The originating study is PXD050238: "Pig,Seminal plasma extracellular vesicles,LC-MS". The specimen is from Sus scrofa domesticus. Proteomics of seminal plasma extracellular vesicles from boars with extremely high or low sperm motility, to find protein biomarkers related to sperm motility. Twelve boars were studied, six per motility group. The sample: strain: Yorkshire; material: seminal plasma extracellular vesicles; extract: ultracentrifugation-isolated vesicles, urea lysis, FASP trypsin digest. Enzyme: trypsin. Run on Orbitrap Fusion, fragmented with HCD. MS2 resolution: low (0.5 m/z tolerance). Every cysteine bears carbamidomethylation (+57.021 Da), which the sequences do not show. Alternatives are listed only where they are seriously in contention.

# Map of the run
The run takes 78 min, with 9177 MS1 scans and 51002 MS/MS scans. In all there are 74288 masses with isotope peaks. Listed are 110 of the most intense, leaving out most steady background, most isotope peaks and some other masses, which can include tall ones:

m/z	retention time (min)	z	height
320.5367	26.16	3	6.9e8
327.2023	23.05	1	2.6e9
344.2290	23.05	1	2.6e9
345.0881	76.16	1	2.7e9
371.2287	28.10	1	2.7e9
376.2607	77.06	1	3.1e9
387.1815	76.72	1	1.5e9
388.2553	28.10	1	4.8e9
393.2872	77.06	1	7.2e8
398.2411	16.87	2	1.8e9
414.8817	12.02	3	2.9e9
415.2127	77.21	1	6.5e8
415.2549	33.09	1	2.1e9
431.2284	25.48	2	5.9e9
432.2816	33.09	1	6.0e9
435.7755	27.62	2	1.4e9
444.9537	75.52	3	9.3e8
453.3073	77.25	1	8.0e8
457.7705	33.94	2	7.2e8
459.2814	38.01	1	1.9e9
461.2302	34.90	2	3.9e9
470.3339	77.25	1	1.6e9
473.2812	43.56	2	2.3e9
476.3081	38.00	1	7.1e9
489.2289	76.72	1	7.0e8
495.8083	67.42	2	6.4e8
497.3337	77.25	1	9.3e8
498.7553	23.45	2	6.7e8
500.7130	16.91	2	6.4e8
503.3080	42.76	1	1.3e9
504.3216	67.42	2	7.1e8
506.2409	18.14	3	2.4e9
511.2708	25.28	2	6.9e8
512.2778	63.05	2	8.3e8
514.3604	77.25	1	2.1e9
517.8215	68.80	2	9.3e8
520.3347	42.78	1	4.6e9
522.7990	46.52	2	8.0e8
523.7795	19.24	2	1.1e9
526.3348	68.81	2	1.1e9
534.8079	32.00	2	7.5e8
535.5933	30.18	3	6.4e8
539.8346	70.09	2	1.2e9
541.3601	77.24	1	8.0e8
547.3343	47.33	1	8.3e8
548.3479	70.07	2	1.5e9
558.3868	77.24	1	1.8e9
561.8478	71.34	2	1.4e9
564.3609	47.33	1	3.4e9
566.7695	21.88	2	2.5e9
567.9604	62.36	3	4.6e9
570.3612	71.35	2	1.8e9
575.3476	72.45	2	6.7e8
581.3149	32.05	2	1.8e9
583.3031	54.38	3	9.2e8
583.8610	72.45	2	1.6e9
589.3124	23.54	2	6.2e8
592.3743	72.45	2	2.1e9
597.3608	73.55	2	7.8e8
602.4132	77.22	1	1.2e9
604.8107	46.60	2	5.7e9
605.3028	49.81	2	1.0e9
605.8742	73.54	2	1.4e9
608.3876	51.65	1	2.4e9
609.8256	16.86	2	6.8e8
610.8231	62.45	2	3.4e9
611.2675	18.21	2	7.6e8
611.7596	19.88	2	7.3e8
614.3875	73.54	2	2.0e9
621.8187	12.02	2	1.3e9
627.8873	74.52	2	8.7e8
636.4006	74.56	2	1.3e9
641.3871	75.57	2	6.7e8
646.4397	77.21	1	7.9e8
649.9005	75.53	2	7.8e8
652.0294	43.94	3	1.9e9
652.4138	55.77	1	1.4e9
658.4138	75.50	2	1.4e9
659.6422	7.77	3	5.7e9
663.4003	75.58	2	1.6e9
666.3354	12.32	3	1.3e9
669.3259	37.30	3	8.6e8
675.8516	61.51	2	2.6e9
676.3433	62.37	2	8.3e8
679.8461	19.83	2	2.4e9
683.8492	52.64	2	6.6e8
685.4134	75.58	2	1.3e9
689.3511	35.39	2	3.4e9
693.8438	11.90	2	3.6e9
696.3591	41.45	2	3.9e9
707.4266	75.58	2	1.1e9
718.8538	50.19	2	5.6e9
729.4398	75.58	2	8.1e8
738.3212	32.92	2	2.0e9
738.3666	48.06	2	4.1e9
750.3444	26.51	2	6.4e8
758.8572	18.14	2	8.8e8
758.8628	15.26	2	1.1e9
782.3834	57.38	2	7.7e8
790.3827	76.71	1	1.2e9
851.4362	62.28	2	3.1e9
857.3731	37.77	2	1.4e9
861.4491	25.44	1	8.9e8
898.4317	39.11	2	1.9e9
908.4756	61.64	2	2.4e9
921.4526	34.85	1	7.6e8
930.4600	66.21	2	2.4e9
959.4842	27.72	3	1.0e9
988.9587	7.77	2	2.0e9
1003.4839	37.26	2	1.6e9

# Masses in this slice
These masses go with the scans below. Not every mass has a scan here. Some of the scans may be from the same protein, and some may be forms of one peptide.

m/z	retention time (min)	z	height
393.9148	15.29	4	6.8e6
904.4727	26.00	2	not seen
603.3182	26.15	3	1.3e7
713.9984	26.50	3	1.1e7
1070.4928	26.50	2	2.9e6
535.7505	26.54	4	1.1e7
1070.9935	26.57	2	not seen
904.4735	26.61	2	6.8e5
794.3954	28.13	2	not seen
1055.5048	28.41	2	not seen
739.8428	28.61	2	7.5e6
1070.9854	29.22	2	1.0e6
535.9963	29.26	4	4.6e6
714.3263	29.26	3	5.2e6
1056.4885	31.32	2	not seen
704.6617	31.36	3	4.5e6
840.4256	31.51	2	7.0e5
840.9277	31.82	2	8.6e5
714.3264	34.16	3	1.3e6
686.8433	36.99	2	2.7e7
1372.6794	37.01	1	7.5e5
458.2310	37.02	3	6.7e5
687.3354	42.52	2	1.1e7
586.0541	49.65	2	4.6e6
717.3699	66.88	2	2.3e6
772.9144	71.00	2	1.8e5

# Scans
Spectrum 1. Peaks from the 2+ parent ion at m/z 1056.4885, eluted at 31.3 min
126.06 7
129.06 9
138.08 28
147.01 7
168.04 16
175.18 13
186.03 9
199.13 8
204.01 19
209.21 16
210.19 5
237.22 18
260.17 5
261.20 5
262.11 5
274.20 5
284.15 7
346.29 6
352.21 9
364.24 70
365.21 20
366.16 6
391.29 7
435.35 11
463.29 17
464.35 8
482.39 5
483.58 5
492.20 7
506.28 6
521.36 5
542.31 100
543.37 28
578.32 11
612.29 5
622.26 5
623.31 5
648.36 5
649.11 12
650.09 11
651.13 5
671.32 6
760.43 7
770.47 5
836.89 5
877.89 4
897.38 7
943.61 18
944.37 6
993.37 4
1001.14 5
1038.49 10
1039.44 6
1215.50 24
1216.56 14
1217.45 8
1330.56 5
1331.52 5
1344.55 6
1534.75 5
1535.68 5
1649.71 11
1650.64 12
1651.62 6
Call: ILHVN[Deamidated]GFN[Deamidated]GEGGEEDPQAAR, probability 90%
Protein: Guanine nucleotide-binding protein G(s) subunit alpha (GNAS, K7GQR9)
Fragment annotation: 175.18 -> y1, 199.13 -> a2, 209.21 -> b2-18, 346.29 -> b3-18, 364.24 -> b3, 365.21 -> b3 isotope, 435.35 -> a4, 463.29 -> b4, 506.28 -> y10-18^2, 542.31 -> y5, 543.37 -> y5 isotope, 578.32 -> b5, 943.61 -> y18^2, 1215.50 -> y12, 1216.56 -> y12 isotope, 1330.56 -> y13, 1534.75 -> y15, 1535.68 -> y15 isotope, 1649.71 -> y16, 1650.64 -> y16 isotope

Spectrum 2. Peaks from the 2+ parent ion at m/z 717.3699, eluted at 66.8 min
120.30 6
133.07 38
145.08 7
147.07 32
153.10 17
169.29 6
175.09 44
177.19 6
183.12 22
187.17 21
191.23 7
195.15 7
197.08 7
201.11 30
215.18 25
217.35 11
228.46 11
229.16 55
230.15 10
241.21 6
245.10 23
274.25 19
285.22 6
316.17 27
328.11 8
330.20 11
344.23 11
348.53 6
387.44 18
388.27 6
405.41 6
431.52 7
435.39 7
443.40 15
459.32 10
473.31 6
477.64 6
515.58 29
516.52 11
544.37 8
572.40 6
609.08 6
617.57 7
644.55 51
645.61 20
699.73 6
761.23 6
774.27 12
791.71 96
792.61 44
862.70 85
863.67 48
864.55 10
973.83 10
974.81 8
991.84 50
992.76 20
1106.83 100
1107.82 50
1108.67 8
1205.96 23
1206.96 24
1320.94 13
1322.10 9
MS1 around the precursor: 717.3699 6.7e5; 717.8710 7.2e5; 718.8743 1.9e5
Call: LN[Deamidated]VDEAFEQLVR, probability 98%
Protein: RAS related (RRAS, A0A8D0Q972)
Fragment annotation: 120.30 -> imm(F), 175.09 -> y1, 229.16 -> b2, 274.25 -> y2, 328.11 -> b3, 387.44 -> y3, 388.27 -> y3 isotope, 443.40 -> b4, 515.58 -> y4, 516.52 -> y4 isotope, 544.37 -> a5, 572.40 -> b5, 644.55 -> y5, 645.61 -> y5 isotope, 791.71 -> y6, 792.61 -> y6 isotope, 862.70 -> y7, 863.67 -> y7 isotope, 973.83 -> y8-18, 991.84 -> y8, 992.76 -> y8 isotope, 1106.83 -> y9, 1107.82 -> y9 isotope, 1205.96 -> y10, 1320.94 -> y11, 1322.10 -> y11 isotope

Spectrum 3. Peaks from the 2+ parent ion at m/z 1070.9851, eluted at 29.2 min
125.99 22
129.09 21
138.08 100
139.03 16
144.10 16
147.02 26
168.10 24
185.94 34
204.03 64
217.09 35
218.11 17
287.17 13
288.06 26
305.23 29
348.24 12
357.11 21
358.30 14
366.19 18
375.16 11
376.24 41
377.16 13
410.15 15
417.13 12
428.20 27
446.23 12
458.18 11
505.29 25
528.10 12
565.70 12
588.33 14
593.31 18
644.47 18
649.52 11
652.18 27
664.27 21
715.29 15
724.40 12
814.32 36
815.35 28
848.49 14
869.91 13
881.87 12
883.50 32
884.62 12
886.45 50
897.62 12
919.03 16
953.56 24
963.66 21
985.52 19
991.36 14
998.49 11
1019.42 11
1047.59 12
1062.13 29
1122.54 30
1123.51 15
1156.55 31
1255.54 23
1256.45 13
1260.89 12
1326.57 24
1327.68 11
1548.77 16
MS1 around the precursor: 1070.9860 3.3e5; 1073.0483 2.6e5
Call: SEASAFSN[Deamidated]SHHVAYFEASAK, probability 90%
Protein: RAS related (RRAS, A0A8D0Q972)
Fragment annotation: 129.09 -> y1-18, 147.02 -> y1, 217.09 -> b2, 218.11 -> y2, 287.17 -> y3-18, 288.06 -> b3, 305.23 -> y3, 357.11 -> b4-18, 375.16 -> b4, 376.24 -> y4, 377.16 -> y4 isotope, 428.20 -> b5-18, 446.23 -> b5, 505.29 -> y5, 593.31 -> b6, 815.35 -> y7, 848.49 -> y15^2, 883.50 -> b16^2, 886.45 -> y8, 985.52 -> y9, 1019.42 -> b10, 1062.13 -> precursor-18^2, 1122.54 -> y10, 1123.51 -> y10 isotope, 1156.55 -> b11, 1255.54 -> b12, 1256.45 -> b12 isotope, 1326.57 -> b13, 1327.68 -> b13 isotope, 1548.77 -> y14

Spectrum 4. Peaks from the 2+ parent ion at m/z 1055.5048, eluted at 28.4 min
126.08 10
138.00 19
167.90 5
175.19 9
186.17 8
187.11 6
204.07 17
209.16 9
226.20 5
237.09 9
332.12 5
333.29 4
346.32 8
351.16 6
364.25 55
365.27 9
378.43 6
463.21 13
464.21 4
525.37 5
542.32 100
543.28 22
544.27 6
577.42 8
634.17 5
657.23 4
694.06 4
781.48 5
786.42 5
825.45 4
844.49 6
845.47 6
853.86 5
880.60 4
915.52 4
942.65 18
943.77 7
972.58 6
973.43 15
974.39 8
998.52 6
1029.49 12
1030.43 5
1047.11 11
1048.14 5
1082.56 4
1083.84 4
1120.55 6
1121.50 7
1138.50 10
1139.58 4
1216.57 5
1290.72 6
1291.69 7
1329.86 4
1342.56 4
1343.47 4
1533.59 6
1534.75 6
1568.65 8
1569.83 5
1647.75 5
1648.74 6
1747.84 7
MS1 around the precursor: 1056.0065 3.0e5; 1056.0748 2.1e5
Compared with scan 1, the neutral mass is about 1.97 Da lighter. The peaks in common include scan 1's b3, b4, y1 and y5.
Call: ILHVNGFNGEGGEEDPQAAR, probability 99%
Protein: Guanine nucleotide-binding protein G(s) subunit alpha (GNAS, K7GQR9)
Fragment annotation: 175.19 -> y1, 209.16 -> b2-18, 346.32 -> b3-18, 364.25 -> b3, 365.27 -> b3 isotope, 463.21 -> b4, 464.21 -> b4 isotope, 525.37 -> y5-17, 542.32 -> y5, 543.28 -> y5 isotope, 577.42 -> b5, 657.23 -> y6, 781.48 -> b7, 786.42 -> y7, 915.52 -> y8, 942.65 -> y18^2, 972.58 -> y9, 1029.49 -> y10, 1030.43 -> y10 isotope, 1120.55 -> b11-18, 1121.50 -> b11-17, 1138.50 -> b11, 1139.58 -> b11 isotope, 1533.59 -> y15, 1534.75 -> y15 isotope, 1568.65 -> b15, 1569.83 -> b15 isotope, 1648.74 -> b16-17

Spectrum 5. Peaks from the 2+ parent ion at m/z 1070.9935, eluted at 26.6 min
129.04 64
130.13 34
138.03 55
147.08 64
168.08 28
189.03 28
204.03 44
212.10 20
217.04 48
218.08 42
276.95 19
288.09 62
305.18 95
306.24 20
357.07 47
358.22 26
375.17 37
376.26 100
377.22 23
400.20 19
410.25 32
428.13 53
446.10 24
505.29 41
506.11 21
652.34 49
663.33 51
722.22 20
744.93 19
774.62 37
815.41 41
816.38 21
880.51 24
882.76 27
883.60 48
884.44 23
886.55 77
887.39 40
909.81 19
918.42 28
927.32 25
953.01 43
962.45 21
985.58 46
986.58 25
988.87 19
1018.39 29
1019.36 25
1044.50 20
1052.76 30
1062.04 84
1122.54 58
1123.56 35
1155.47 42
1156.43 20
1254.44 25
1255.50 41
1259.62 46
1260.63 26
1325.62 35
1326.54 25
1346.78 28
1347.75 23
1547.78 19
Call: SEASAFSNSHHVAYFEASAK as its M+1 isotope, probability 99%
Protein: RAS related (RRAS, A0A8D0Q972)
Fragment annotation: 129.04 -> y1-18, 147.08 -> y1, 189.03 -> a2, 217.04 -> b2, 288.09 -> b3, 305.18 -> y3, 357.07 -> b4-18, 375.17 -> b4, 376.26 -> y4, 377.22 -> y4 isotope, 428.13 -> b5-18, 446.10 -> b5, 505.29 -> y5, 652.34 -> y6, 663.33 -> b13^2, 744.93 -> b14^2, 774.62 -> y14^2, 815.41 -> y7, 816.38 -> y7 isotope, 883.60 -> y16^2, 886.55 -> y8, 887.39 -> y8 isotope, 985.58 -> y9, 986.58 -> y9 isotope, 1018.39 -> b10, 1122.54 -> y10, 1123.56 -> y10 isotope, 1155.47 -> b11, 1156.43 -> b11 isotope, 1254.44 -> b12, 1259.62 -> y11, 1260.63 -> y11 isotope, 1325.62 -> b13, 1326.54 -> b13 isotope, 1346.78 -> y12, 1347.75 -> y12 isotope, 1547.78 -> y14

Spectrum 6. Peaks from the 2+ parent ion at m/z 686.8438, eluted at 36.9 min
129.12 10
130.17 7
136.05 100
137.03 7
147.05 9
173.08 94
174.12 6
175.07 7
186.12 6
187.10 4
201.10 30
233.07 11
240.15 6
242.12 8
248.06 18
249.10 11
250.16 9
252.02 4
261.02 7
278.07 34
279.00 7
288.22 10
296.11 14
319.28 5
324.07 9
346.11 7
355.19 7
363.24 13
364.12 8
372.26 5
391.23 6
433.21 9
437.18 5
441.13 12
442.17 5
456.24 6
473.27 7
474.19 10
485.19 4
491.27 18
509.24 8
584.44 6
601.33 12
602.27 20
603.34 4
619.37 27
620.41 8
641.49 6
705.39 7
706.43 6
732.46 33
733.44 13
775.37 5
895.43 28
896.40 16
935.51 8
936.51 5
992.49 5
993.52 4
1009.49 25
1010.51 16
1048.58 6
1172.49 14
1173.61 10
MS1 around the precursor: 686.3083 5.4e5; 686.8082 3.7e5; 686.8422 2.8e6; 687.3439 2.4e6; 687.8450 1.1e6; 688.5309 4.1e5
Call: SLYNYIQQDTK, probability 99%
Protein: Annexin A2 (ANXA2, P19620)
Fragment annotation: 129.12 -> y1-18, 136.05 -> imm(Y), 147.05 -> y1, 173.08 -> a2, 201.10 -> b2, 248.06 -> y2, 363.24 -> y3, 473.27 -> y4-18, 474.19 -> y4-17, 491.27 -> y4, 601.33 -> y5-18, 602.27 -> y5-17, 603.34 -> y5-17 isotope, 619.37 -> y5, 620.41 -> y5 isotope, 732.46 -> y6, 733.44 -> y6 isotope, 895.43 -> y7, 896.40 -> y7 isotope, 1009.49 -> y8, 1010.51 -> b8, 1172.49 -> y9, 1173.61 -> y9 isotope

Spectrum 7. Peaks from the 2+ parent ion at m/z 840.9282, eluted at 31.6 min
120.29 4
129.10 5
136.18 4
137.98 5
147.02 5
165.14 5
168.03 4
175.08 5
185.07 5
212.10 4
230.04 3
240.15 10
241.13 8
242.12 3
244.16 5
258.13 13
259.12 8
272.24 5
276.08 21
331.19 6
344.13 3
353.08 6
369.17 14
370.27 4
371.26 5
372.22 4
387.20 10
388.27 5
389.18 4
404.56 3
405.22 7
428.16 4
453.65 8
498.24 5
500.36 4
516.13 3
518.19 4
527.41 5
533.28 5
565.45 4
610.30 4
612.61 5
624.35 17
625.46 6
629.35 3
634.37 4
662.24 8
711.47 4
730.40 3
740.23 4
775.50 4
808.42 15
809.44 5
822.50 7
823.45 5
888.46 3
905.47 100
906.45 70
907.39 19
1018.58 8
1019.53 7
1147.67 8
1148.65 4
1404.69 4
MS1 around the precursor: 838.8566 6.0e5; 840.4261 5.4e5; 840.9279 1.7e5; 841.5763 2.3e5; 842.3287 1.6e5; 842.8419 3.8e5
Call: FQEQELPPSPPSAPR as its M+1 isotope, probability 99%
Protein: RAS related (RRAS, A0A8D0Q972)
Fragment annotation: 175.08 -> y1, 258.13 -> b2-18, 272.24 -> y2, 276.08 -> b2, 387.20 -> b3-18, 405.22 -> b3, 453.65 -> y9^2, 516.13 -> b4-17, 527.41 -> y5, 533.28 -> b4, 624.35 -> y6, 625.46 -> y6 isotope, 634.37 -> a5, 662.24 -> b5, 711.47 -> y7, 775.50 -> b6, 808.42 -> y8, 809.44 -> y8 isotope, 888.46 -> y9-17, 905.47 -> y9, 906.45 -> y9 isotope, 1018.58 -> y10, 1019.53 -> y10 isotope, 1147.67 -> y11, 1148.65 -> y11 isotope, 1404.69 -> y13

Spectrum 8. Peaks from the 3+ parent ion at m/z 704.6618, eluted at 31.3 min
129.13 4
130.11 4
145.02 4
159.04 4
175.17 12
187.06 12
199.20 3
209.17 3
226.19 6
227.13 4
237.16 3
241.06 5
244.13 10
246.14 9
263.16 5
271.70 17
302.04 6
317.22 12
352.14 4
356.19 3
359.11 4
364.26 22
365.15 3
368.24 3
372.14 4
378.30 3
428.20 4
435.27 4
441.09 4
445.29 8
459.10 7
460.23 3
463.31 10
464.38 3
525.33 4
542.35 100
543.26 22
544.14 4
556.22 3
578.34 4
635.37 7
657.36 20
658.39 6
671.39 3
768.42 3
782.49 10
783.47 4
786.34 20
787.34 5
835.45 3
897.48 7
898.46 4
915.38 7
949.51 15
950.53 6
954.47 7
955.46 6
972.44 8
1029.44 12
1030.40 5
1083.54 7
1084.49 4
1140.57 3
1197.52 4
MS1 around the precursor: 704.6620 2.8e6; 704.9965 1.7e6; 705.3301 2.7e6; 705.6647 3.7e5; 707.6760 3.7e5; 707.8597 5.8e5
Same neutral mass as scan 1, at another charge and at about the same time. Recurring here: scan 1's b3, b4, b5, y1 and y5.
Call: ILHVN[Deamidated]GFN[Deamidated]GEGGEEDPQAAR, probability 98%
Protein: Guanine nucleotide-binding protein G(s) subunit alpha (GNAS, K7GQR9)
Fragment annotation: 175.17 -> y1, 199.20 -> a2, 209.17 -> b2-18, 246.14 -> y2, 271.70 -> y5^2, 317.22 -> y3, 364.26 -> b3, 365.15 -> b3 isotope, 428.20 -> y4-17, 445.29 -> y4, 463.31 -> b4, 464.38 -> b4 isotope, 525.33 -> y5-17, 542.35 -> y5, 543.26 -> y5 isotope, 578.34 -> b5, 635.37 -> b6, 657.36 -> y6, 658.39 -> y6 isotope, 782.49 -> b7, 783.47 -> b7 isotope, 915.38 -> y8, 972.44 -> y9, 1029.44 -> y10, 1030.40 -> y10 isotope, 1083.54 -> b10, 1084.49 -> b10 isotope, 1140.57 -> b11

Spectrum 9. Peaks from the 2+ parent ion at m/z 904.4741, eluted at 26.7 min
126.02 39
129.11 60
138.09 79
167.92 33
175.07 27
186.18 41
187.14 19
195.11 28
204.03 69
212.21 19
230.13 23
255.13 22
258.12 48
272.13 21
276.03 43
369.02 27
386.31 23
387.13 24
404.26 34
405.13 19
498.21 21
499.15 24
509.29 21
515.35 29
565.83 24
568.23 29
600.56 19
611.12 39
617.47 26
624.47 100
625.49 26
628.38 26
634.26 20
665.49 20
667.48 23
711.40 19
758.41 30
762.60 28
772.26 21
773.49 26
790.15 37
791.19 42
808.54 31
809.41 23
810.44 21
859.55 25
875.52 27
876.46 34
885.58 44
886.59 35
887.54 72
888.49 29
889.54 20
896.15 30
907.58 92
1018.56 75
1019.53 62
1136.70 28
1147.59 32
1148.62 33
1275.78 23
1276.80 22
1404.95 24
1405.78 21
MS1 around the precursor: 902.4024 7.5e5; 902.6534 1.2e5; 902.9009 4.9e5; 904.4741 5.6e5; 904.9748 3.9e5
Call: KFQEQELPPSPPSAPR, probability 99%
Protein: RAS related (RRAS, A0A8D0Q972)
Fragment annotation: 175.07 -> y1, 255.13 -> y2-17, 258.12 -> b2-18, 272.13 -> y2, 276.03 -> b2, 386.31 -> b3-18, 387.13 -> b3-17, 404.26 -> b3, 509.29 -> y5-18, 515.35 -> b4-18, 624.47 -> y6, 625.49 -> y6 isotope, 711.40 -> y7, 772.26 -> b6-18, 773.49 -> b6-17, 790.15 -> b6, 808.54 -> y8, 875.52 -> a7, 885.58 -> b7-18, 1018.56 -> y10, 1019.53 -> y10 isotope, 1147.59 -> y11, 1275.78 -> y12, 1276.80 -> y12 isotope, 1404.95 -> y13, 1405.78 -> y13 isotope

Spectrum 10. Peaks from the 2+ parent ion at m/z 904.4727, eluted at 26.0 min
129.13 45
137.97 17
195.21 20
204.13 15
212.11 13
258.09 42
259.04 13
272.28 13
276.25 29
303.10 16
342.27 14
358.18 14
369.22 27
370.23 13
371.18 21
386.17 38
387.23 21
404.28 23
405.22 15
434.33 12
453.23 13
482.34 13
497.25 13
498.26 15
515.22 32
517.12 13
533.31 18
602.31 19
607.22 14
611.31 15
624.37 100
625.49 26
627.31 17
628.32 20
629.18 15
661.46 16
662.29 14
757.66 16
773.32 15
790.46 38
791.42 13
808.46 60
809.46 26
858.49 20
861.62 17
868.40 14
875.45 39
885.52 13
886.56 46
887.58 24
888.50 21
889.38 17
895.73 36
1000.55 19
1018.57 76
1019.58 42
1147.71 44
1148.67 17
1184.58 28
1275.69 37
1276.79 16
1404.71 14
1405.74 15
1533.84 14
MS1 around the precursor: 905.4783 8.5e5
The same precursor as scan 9. Shared peaks include that scan's b6, y2, y6, y8, y10, y11, y12 and y13.
Call: KFQEQELPPSPPSAPR, probability 99%
Protein: RAS related (RRAS, A0A8D0Q972)
Fragment annotation: 272.28 -> y2, 276.25 -> b2, 386.17 -> b3-18, 404.28 -> b3, 453.23 -> y9^2, 515.22 -> b4-18, 533.31 -> b4, 624.37 -> y6, 625.49 -> y6 isotope, 661.46 -> b5, 773.32 -> b6-17, 790.46 -> b6, 808.46 -> y8, 809.46 -> y8 isotope, 875.45 -> a7, 885.52 -> b7-18, 895.73 -> precursor-18^2, 1000.55 -> b8, 1018.57 -> y10, 1019.58 -> y10 isotope, 1147.71 -> y11, 1148.67 -> y11 isotope, 1184.58 -> b10, 1275.69 -> y12, 1276.79 -> y12 isotope, 1404.71 -> y13

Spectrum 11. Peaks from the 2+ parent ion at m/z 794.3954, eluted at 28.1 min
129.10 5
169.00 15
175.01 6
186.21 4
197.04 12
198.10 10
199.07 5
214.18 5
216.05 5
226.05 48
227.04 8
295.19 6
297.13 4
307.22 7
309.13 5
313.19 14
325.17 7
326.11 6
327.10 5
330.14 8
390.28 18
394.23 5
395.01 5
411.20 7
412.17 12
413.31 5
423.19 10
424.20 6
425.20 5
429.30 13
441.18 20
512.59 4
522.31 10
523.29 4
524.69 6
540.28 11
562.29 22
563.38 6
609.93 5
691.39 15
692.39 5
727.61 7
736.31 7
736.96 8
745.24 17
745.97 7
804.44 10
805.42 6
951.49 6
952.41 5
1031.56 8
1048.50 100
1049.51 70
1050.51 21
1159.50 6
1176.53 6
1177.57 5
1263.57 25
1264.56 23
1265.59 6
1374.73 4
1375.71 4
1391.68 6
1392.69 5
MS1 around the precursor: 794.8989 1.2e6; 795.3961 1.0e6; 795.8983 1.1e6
Call: VPQSQPFLEGDNTR, probability 99%
Protein: Uncharacterized protein (C8H4orf19, A0A8D1VWS1)
Fragment annotation: 169.00 -> a2, 175.01 -> y1, 197.04 -> b2, 297.13 -> a3, 307.22 -> b3-18, 325.17 -> b3, 390.28 -> y3, 394.23 -> b4-18, 412.17 -> b4, 522.31 -> b5-18, 524.69 -> y9^2, 540.28 -> b5, 562.29 -> y5, 563.38 -> y5 isotope, 691.39 -> y6, 692.39 -> y6 isotope, 745.24 -> y13^2, 804.44 -> y7, 805.42 -> y7 isotope, 951.49 -> y8, 1031.56 -> y9-17, 1048.50 -> y9, 1049.51 -> y9 isotope, 1159.50 -> y10-17, 1176.53 -> y10, 1177.57 -> y10 isotope, 1263.57 -> y11, 1264.56 -> y11 isotope, 1374.73 -> y12-17, 1375.71 -> y12-17 isotope, 1391.68 -> y12, 1392.69 -> y12 isotope

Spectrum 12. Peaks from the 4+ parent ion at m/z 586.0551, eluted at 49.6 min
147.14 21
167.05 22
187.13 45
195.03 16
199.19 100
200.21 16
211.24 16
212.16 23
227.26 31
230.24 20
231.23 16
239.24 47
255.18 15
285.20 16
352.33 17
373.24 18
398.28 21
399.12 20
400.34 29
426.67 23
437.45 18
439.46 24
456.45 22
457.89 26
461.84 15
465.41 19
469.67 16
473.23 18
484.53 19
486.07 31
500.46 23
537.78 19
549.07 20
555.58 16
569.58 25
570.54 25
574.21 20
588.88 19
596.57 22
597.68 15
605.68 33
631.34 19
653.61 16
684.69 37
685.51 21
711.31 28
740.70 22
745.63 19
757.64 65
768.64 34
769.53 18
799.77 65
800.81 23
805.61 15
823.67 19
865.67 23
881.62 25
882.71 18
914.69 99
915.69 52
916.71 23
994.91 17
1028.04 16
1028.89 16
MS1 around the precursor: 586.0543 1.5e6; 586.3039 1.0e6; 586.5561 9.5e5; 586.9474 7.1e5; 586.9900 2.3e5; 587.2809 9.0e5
Call: no confident match

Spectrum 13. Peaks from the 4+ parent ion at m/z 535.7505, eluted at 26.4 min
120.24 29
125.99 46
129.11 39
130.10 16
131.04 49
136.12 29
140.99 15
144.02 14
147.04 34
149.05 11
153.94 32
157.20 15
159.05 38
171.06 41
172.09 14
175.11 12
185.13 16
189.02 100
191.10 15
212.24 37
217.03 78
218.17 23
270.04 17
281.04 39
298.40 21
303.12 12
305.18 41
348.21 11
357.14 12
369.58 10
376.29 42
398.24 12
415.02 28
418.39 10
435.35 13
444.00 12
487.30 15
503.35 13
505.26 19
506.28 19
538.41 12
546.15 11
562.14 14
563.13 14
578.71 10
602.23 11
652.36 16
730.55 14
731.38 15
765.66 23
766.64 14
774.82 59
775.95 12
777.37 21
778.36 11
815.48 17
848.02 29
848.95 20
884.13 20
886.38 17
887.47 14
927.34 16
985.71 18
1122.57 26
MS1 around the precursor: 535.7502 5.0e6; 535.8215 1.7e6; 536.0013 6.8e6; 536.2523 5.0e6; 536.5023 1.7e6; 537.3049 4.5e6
Compared with scan 3, the neutral mass is about 0.98 Da lighter. The peaks in common include scan 3's y2, y3, y4, y5, y7, y8, y10 and y15^2.
Call: SEASAFSNSHHVAYFEASAK, probability 99%
Protein: RAS related (RRAS, A0A8D0Q972)
Fragment annotation: 129.11 -> y1-18, 136.12 -> imm(Y), 147.04 -> y1, 189.02 -> a2, 217.03 -> b2, 218.17 -> y2, 270.04 -> b3-18, 305.18 -> y3, 357.14 -> b4-18, 376.29 -> y4, 487.30 -> y5-18, 505.26 -> y5, 578.71 -> b11^2, 652.36 -> y6, 774.82 -> y14^2, 815.48 -> y7, 848.02 -> y15^2, 886.38 -> y8, 1122.57 -> y10

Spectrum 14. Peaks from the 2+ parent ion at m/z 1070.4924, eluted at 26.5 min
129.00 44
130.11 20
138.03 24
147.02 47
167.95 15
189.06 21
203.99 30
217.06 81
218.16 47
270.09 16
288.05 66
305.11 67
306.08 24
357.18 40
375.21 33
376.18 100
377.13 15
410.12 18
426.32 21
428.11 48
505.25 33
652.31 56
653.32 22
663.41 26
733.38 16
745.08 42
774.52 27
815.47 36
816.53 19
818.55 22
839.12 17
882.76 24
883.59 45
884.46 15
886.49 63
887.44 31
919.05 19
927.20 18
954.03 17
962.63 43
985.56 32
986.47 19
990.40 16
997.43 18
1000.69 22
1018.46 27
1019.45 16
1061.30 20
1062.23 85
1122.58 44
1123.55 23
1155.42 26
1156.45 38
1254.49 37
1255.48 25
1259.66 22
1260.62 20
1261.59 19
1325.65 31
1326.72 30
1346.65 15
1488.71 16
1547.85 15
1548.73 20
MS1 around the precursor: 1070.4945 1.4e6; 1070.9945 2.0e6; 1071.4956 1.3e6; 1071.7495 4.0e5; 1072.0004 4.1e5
Same neutral mass as scan 13, in a different charge state and at about the same time. Shared peaks include scan 13's y3, y4, y5, y6, y7, y8, y10 and y14^2.
Call: SEASAFSNSHHVAYFEASAK, probability 99%
Protein: RAS related (RRAS, A0A8D0Q972)
Fragment annotation: 129.00 -> y1-18, 147.02 -> y1, 189.06 -> a2, 217.06 -> b2, 270.09 -> b3-18, 288.05 -> b3, 305.11 -> y3, 357.18 -> b4-18, 375.21 -> b4, 376.18 -> y4, 377.13 -> y4 isotope, 428.11 -> b5-18, 505.25 -> y5, 652.31 -> y6, 653.32 -> y6 isotope, 663.41 -> b13^2, 745.08 -> b14^2, 774.52 -> y14^2, 815.47 -> y7, 816.53 -> y7 isotope, 818.55 -> b15^2, 839.12 -> y15-18^2, 883.59 -> y16^2, 886.49 -> y8, 887.44 -> y8 isotope, 927.20 -> y17^2, 962.63 -> y18^2, 985.56 -> y9, 986.47 -> y9 isotope, 990.40 -> a10, 997.43 -> b19^2, 1018.46 -> b10, 1019.45 -> b10 isotope, 1061.30 -> precursor-18^2, 1122.58 -> y10, 1123.55 -> y10 isotope, 1155.42 -> b11, 1254.49 -> b12, 1255.48 -> b12 isotope, 1259.66 -> y11, 1260.62 -> y11 isotope, 1325.65 -> b13, 1326.72 -> b13 isotope, 1346.65 -> y12, 1488.71 -> b14, 1547.85 -> y14

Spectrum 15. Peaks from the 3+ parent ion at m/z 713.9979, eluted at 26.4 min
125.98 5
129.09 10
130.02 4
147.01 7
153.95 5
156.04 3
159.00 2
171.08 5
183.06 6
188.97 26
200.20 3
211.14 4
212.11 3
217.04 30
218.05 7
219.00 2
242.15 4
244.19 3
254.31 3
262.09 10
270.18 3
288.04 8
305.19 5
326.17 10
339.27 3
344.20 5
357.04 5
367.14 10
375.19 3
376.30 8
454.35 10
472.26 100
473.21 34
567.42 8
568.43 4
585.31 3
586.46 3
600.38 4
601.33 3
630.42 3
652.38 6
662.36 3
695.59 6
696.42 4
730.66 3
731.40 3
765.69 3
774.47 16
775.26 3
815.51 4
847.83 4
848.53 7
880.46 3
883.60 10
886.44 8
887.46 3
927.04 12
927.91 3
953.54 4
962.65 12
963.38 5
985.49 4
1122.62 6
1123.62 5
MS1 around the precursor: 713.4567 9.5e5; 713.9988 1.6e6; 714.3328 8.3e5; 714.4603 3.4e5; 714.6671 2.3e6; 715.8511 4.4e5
The same neutral mass as scan 13, in a different charge state and at about the same time. Shared peaks include that scan's y3, y4, y6, y7, y8, y10, y14^2 and y15^2.
Call: SEASAFSNSHHVAYFEASAK, probability 99%
Protein: RAS related (RRAS, A0A8D0Q972)
Fragment annotation: 129.09 -> y1-18, 147.01 -> y1, 188.97 -> a2 or y4^2, 217.04 -> b2, 270.18 -> b3-18, 305.19 -> y3, 375.19 -> b4, 376.30 -> y4, 630.42 -> y11^2, 652.38 -> y6, 774.47 -> y14^2, 815.51 -> y7, 847.83 -> y15^2, 883.60 -> y16^2, 886.44 -> y8, 887.46 -> y8 isotope, 927.04 -> y17^2, 962.65 -> y18^2, 985.49 -> y9, 1122.62 -> y10, 1123.62 -> y10 isotope

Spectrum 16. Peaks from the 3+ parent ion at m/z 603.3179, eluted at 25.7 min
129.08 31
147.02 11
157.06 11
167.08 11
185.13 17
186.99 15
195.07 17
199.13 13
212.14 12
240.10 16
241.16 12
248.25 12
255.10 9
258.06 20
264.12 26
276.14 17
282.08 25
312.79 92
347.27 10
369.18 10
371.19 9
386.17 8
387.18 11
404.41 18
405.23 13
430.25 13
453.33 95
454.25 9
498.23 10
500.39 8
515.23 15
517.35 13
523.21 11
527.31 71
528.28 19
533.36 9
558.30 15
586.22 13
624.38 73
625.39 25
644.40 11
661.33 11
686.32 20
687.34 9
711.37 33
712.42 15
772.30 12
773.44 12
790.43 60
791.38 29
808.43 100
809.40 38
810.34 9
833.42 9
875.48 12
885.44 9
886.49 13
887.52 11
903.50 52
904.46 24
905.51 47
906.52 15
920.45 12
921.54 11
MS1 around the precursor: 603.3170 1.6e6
The same neutral mass as scan 10, at another charge and at about the same time. Recurring here: that scan's b2, b4, b5, b6, y6, y8 and y9^2.
Call: KFQEQELPPSPPSAPR, probability 99%
Protein: RAS related (RRAS, A0A8D0Q972)
Fragment annotation: 248.25 -> a2, 276.14 -> b2, 312.79 -> y6^2, 387.18 -> b3-17, 430.25 -> y4, 453.33 -> y9^2, 527.31 -> y5, 528.28 -> y5 isotope, 533.36 -> b4, 624.38 -> y6, 625.39 -> y6 isotope, 661.33 -> b5, 711.37 -> y7, 712.42 -> y7 isotope, 790.43 -> b6, 791.38 -> b6 isotope, 808.43 -> y8, 809.40 -> y8 isotope, 875.48 -> a7, 885.44 -> b7-18, 886.49 -> b7-17, 903.50 -> b7, 904.46 -> b7 isotope, 905.51 -> y9, 906.52 -> y9 isotope

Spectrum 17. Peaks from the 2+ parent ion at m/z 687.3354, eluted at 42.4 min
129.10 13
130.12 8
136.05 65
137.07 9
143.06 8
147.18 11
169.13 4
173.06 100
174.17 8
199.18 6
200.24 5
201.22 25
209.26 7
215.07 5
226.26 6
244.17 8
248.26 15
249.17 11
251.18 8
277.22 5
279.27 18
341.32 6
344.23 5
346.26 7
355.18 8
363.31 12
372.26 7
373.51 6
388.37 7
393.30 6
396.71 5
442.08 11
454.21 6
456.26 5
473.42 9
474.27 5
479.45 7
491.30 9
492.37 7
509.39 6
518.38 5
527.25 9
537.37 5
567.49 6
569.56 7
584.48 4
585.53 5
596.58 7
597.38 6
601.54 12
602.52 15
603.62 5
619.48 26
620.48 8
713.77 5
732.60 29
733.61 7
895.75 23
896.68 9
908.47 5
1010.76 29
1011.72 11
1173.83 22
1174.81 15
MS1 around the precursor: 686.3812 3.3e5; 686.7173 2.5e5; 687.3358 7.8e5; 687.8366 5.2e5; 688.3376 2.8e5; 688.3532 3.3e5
Compared with scan 6, the neutral mass is about 0.98 Da heavier. Recurring here: scan 6's b2, y1, y2, y3, y4, y5, y6 and y7.
Call: SLYN[Deamidated]YIQQDTK, probability 98%
Protein: Annexin A2 (ANXA2, P19620)
Fragment annotation: 136.05 -> imm(Y), 147.18 -> y1, 173.06 -> a2, 201.22 -> b2, 248.26 -> y2, 363.31 -> y3, 473.42 -> y4-18, 479.45 -> b4, 491.30 -> y4, 601.54 -> y5-18, 602.52 -> y5-17, 603.62 -> y5-17 isotope, 619.48 -> y5, 620.48 -> y5 isotope, 732.60 -> y6, 733.61 -> y6 isotope, 895.75 -> y7, 896.68 -> y7 isotope, 1010.76 -> y8, 1173.83 -> y9, 1174.81 -> y9 isotope

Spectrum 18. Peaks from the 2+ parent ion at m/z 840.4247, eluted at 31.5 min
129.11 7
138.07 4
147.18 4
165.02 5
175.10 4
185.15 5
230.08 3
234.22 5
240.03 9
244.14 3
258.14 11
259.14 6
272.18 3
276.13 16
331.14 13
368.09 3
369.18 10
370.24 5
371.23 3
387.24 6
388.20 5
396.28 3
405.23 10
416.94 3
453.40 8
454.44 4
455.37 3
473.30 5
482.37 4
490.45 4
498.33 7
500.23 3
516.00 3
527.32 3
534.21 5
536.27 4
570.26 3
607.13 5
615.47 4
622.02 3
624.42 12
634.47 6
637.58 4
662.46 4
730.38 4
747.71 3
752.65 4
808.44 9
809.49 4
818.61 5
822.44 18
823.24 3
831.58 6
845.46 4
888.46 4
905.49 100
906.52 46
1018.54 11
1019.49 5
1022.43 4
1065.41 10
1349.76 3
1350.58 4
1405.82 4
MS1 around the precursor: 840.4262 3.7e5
Against scan 10, the neutral mass is about 128.10 Da lighter. Shared peaks include scan 10's y2, y6, y8, y9^2 and y10. Shifted by that mass: that scan's b3 to 276.13 (b2 here), b4 to 405.23 (b3 here).
Call: FQEQELPPSPPSAPR, probability 98%
Protein: RAS related (RRAS, A0A8D0Q972)
Fragment annotation: 175.10 -> y1, 258.14 -> b2-18, 272.18 -> y2, 276.13 -> b2, 387.24 -> b3-18, 405.23 -> b3, 453.40 -> y9^2, 527.32 -> y5, 624.42 -> y6, 808.44 -> y8, 809.49 -> y8 isotope, 831.58 -> precursor-18^2, 888.46 -> y9-17, 905.49 -> y9, 906.52 -> y9 isotope, 1018.54 -> y10, 1019.49 -> y10 isotope

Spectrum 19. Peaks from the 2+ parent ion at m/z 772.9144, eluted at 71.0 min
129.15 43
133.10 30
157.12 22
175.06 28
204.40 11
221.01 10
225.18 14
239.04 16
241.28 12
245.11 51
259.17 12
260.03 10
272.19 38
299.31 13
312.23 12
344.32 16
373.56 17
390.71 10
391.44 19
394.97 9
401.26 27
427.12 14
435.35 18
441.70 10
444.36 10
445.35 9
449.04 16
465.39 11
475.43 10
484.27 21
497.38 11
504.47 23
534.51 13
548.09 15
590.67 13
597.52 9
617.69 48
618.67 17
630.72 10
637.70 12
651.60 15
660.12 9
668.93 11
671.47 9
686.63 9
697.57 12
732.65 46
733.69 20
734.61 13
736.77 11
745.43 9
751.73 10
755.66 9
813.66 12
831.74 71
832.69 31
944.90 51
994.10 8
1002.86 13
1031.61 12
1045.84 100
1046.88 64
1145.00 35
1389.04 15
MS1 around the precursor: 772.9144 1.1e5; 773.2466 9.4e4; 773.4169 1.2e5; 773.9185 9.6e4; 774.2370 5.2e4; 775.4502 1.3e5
Call: GVDEVTIVN[Deamidated]ILTN[Deamidated]R, probability 98%
Protein: Annexin A2 (ANXA2, P19620)
Fragment annotation: 129.15 -> a2, 272.19 -> b3, 391.44 -> y3, 401.26 -> b4, 504.47 -> y4, 617.69 -> y5, 618.67 -> y5 isotope, 637.70 -> y11^2, 732.65 -> y6, 733.69 -> y6 isotope, 813.66 -> b8, 831.74 -> y7, 832.69 -> y7 isotope, 944.90 -> y8, 1045.84 -> y9, 1046.88 -> y9 isotope, 1145.00 -> y10, 1389.04 -> y12

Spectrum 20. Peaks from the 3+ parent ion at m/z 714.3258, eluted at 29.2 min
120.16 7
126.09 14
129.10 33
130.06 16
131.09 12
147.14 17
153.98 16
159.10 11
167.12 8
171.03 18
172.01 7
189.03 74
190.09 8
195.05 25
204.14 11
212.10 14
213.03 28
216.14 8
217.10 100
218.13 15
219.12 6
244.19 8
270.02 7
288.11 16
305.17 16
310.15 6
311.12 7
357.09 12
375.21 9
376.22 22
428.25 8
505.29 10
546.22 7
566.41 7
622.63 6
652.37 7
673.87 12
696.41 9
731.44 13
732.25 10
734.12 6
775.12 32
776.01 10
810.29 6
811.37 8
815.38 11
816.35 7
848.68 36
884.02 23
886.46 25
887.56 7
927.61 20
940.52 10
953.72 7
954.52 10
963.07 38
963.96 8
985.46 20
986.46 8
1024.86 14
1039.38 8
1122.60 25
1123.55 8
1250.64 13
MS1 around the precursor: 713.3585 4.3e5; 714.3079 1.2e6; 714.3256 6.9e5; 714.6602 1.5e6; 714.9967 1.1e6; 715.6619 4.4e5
Same neutral mass as scan 3, in a different charge state and at about the same time. Recurring here: scan 3's y3, y4, y5, y7, y8, y9, y10 and y15^2.
Call: SEASAFSN[Deamidated]SHHVAYFEASAK, probability 95%
Protein: RAS related (RRAS, A0A8D0Q972)
Fragment annotation: 120.16 -> imm(F), 129.10 -> y1-18, 147.14 -> y1, 189.03 -> a2, 217.10 -> b2, 218.13 -> y2, 270.02 -> b3-18, 288.11 -> b3, 305.17 -> y3, 357.09 -> b4-18, 375.21 -> b4, 376.22 -> y4, 428.25 -> b5-18, 505.29 -> y5, 546.22 -> b15^3, 652.37 -> y6, 673.87 -> y12^2, 731.44 -> y13^2, 775.12 -> y14^2, 815.38 -> y7, 816.35 -> y7 isotope, 848.68 -> y15^2, 884.02 -> y16^2, 886.46 -> y8, 887.56 -> y8 isotope, 927.61 -> y17^2, 963.07 -> y18^2, 985.46 -> y9, 986.46 -> y9 isotope, 1122.60 -> y10, 1123.55 -> y10 isotope

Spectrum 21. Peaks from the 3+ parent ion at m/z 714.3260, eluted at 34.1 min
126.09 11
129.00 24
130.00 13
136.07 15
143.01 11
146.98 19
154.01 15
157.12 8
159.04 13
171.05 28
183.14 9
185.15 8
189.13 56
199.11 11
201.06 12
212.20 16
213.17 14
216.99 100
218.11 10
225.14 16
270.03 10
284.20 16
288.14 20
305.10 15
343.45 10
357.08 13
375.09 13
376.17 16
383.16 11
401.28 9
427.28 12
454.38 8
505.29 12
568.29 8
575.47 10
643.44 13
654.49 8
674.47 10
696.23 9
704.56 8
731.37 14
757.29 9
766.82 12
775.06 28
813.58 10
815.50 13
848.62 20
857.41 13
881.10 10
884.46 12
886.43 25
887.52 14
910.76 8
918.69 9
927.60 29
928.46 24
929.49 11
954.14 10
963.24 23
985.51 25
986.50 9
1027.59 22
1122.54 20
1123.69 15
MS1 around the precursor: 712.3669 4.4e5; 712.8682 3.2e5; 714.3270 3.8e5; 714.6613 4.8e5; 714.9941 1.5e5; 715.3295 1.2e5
Same neutral mass as scan 3, at another charge, but 5 min later. The peaks in common include scan 3's y3, y4, y5, y7, y8, y9, y10 and y15^2.
Call: SEASAFSN[Deamidated]SHHVAYFEASAK, probability 75%
Protein: RAS related (RRAS, A0A8D0Q972), if the peptide is right
Fragment annotation: 136.07 -> imm(Y), 146.98 -> y1, 189.13 -> a2, 201.06 -> y2-17, 216.99 -> b2, 218.11 -> y2, 270.03 -> b3-18, 288.14 -> b3, 305.10 -> y3, 357.08 -> b4-18, 375.09 -> b4, 376.17 -> y4, 505.29 -> y5, 731.37 -> y13^2, 775.06 -> y14^2, 815.50 -> y7, 848.62 -> y15^2, 886.43 -> y8, 887.52 -> y8 isotope, 927.60 -> y17^2, 963.24 -> y18^2, 985.51 -> y9, 986.50 -> y9 isotope, 1027.59 -> y19^2, 1122.54 -> y10, 1123.69 -> y10 isotope

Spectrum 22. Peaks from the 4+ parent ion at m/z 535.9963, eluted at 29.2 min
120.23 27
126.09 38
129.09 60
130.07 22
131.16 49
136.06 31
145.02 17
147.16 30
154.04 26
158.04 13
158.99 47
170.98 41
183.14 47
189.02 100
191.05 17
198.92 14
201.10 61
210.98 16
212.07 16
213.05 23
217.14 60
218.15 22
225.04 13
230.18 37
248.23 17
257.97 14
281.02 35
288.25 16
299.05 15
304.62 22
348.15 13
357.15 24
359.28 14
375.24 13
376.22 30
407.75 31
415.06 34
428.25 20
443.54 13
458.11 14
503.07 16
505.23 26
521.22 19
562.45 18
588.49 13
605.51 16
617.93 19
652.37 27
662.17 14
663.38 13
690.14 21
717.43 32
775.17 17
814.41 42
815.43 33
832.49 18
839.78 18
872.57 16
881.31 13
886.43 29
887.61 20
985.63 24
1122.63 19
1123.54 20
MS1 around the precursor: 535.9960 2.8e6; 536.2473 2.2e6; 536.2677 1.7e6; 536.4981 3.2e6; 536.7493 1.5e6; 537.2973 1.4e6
The same neutral mass as scan 3, at another charge and at about the same time. The peaks in common include scan 3's y1, y2, y4, y5, y7, y8, y9 and y10.
Call: SEASAFSN[Deamidated]SHHVAYFEASAK, probability 90%
Protein: RAS related (RRAS, A0A8D0Q972)
Fragment annotation: 120.23 -> imm(F), 129.09 -> y1-18, 136.06 -> imm(Y), 147.16 -> y1, 189.02 -> a2, 217.14 -> b2, 218.15 -> y2, 357.15 -> b4-18, 375.24 -> b4, 376.22 -> y4, 428.25 -> b5-18, 505.23 -> y5, 652.37 -> y6, 775.17 -> y14^2, 815.43 -> y7, 886.43 -> y8, 887.61 -> y8 isotope, 985.63 -> y9, 1122.63 -> y10

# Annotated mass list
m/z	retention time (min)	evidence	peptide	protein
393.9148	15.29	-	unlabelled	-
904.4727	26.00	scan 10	KFQEQELPPSPPSAPR	RRAS
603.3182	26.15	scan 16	KFQEQELPPSPPSAPR	RRAS
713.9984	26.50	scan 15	SEASAFSNSHHVAYFEASAK	RRAS
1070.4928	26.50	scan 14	SEASAFSNSHHVAYFEASAK	RRAS
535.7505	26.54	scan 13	SEASAFSNSHHVAYFEASAK	RRAS
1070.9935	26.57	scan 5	SEASAFSNSHHVAYFEASAK as its M+1 isotope	RRAS
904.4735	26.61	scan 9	KFQEQELPPSPPSAPR	RRAS
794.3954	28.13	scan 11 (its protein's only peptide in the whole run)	VPQSQPFLEGDNTR	C8H4orf19 (rests on one peptide)
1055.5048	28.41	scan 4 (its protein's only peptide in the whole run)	ILHVNGFNGEGGEEDPQAAR	GNAS (rests on one peptide)
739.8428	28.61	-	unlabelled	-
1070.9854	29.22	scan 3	SEASAFSN[Deamidated]SHHVAYFEASAK	RRAS
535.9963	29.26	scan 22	SEASAFSN[Deamidated]SHHVAYFEASAK	RRAS
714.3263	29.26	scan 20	SEASAFSN[Deamidated]SHHVAYFEASAK	RRAS
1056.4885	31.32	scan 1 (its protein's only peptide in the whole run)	ILHVN[Deamidated]GFN[Deamidated]GEGGEEDPQAAR	GNAS (rests on one peptide)
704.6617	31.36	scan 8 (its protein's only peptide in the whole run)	ILHVN[Deamidated]GFN[Deamidated]GEGGEEDPQAAR	GNAS (rests on one peptide)
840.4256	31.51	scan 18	FQEQELPPSPPSAPR	RRAS
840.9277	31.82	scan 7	FQEQELPPSPPSAPR as its M+1 isotope	RRAS
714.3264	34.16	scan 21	SEASAFSN[Deamidated]SHHVAYFEASAK (uncertain)	RRAS, if the peptide is right
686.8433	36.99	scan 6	SLYNYIQQDTK	ANXA2
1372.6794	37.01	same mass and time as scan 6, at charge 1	SLYNYIQQDTK	ANXA2
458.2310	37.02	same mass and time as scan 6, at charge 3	SLYNYIQQDTK	ANXA2
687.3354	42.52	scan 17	SLYN[Deamidated]YIQQDTK	ANXA2
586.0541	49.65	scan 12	unlabelled	-
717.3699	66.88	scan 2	LN[Deamidated]VDEAFEQLVR	RRAS
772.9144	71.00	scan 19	GVDEVTIVN[Deamidated]ILTN[Deamidated]R	ANXA2

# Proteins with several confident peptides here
- Scans 2, 3, 5, 7, 9, 10, 13, 14, 15, 16, 18, 20 and 22: 4 peptides of RAS related (RRAS, A0A8D0Q972). These scans cover residues 155-174, 177-188 and 192-207 of its 218 residues. Scan 21 may belong here too.
- Scans 6, 17 and 19: 2 peptides of Annexin A2 (ANXA2, P19620). These scans cover residues 50-63 and 314-324 of its 339 residues.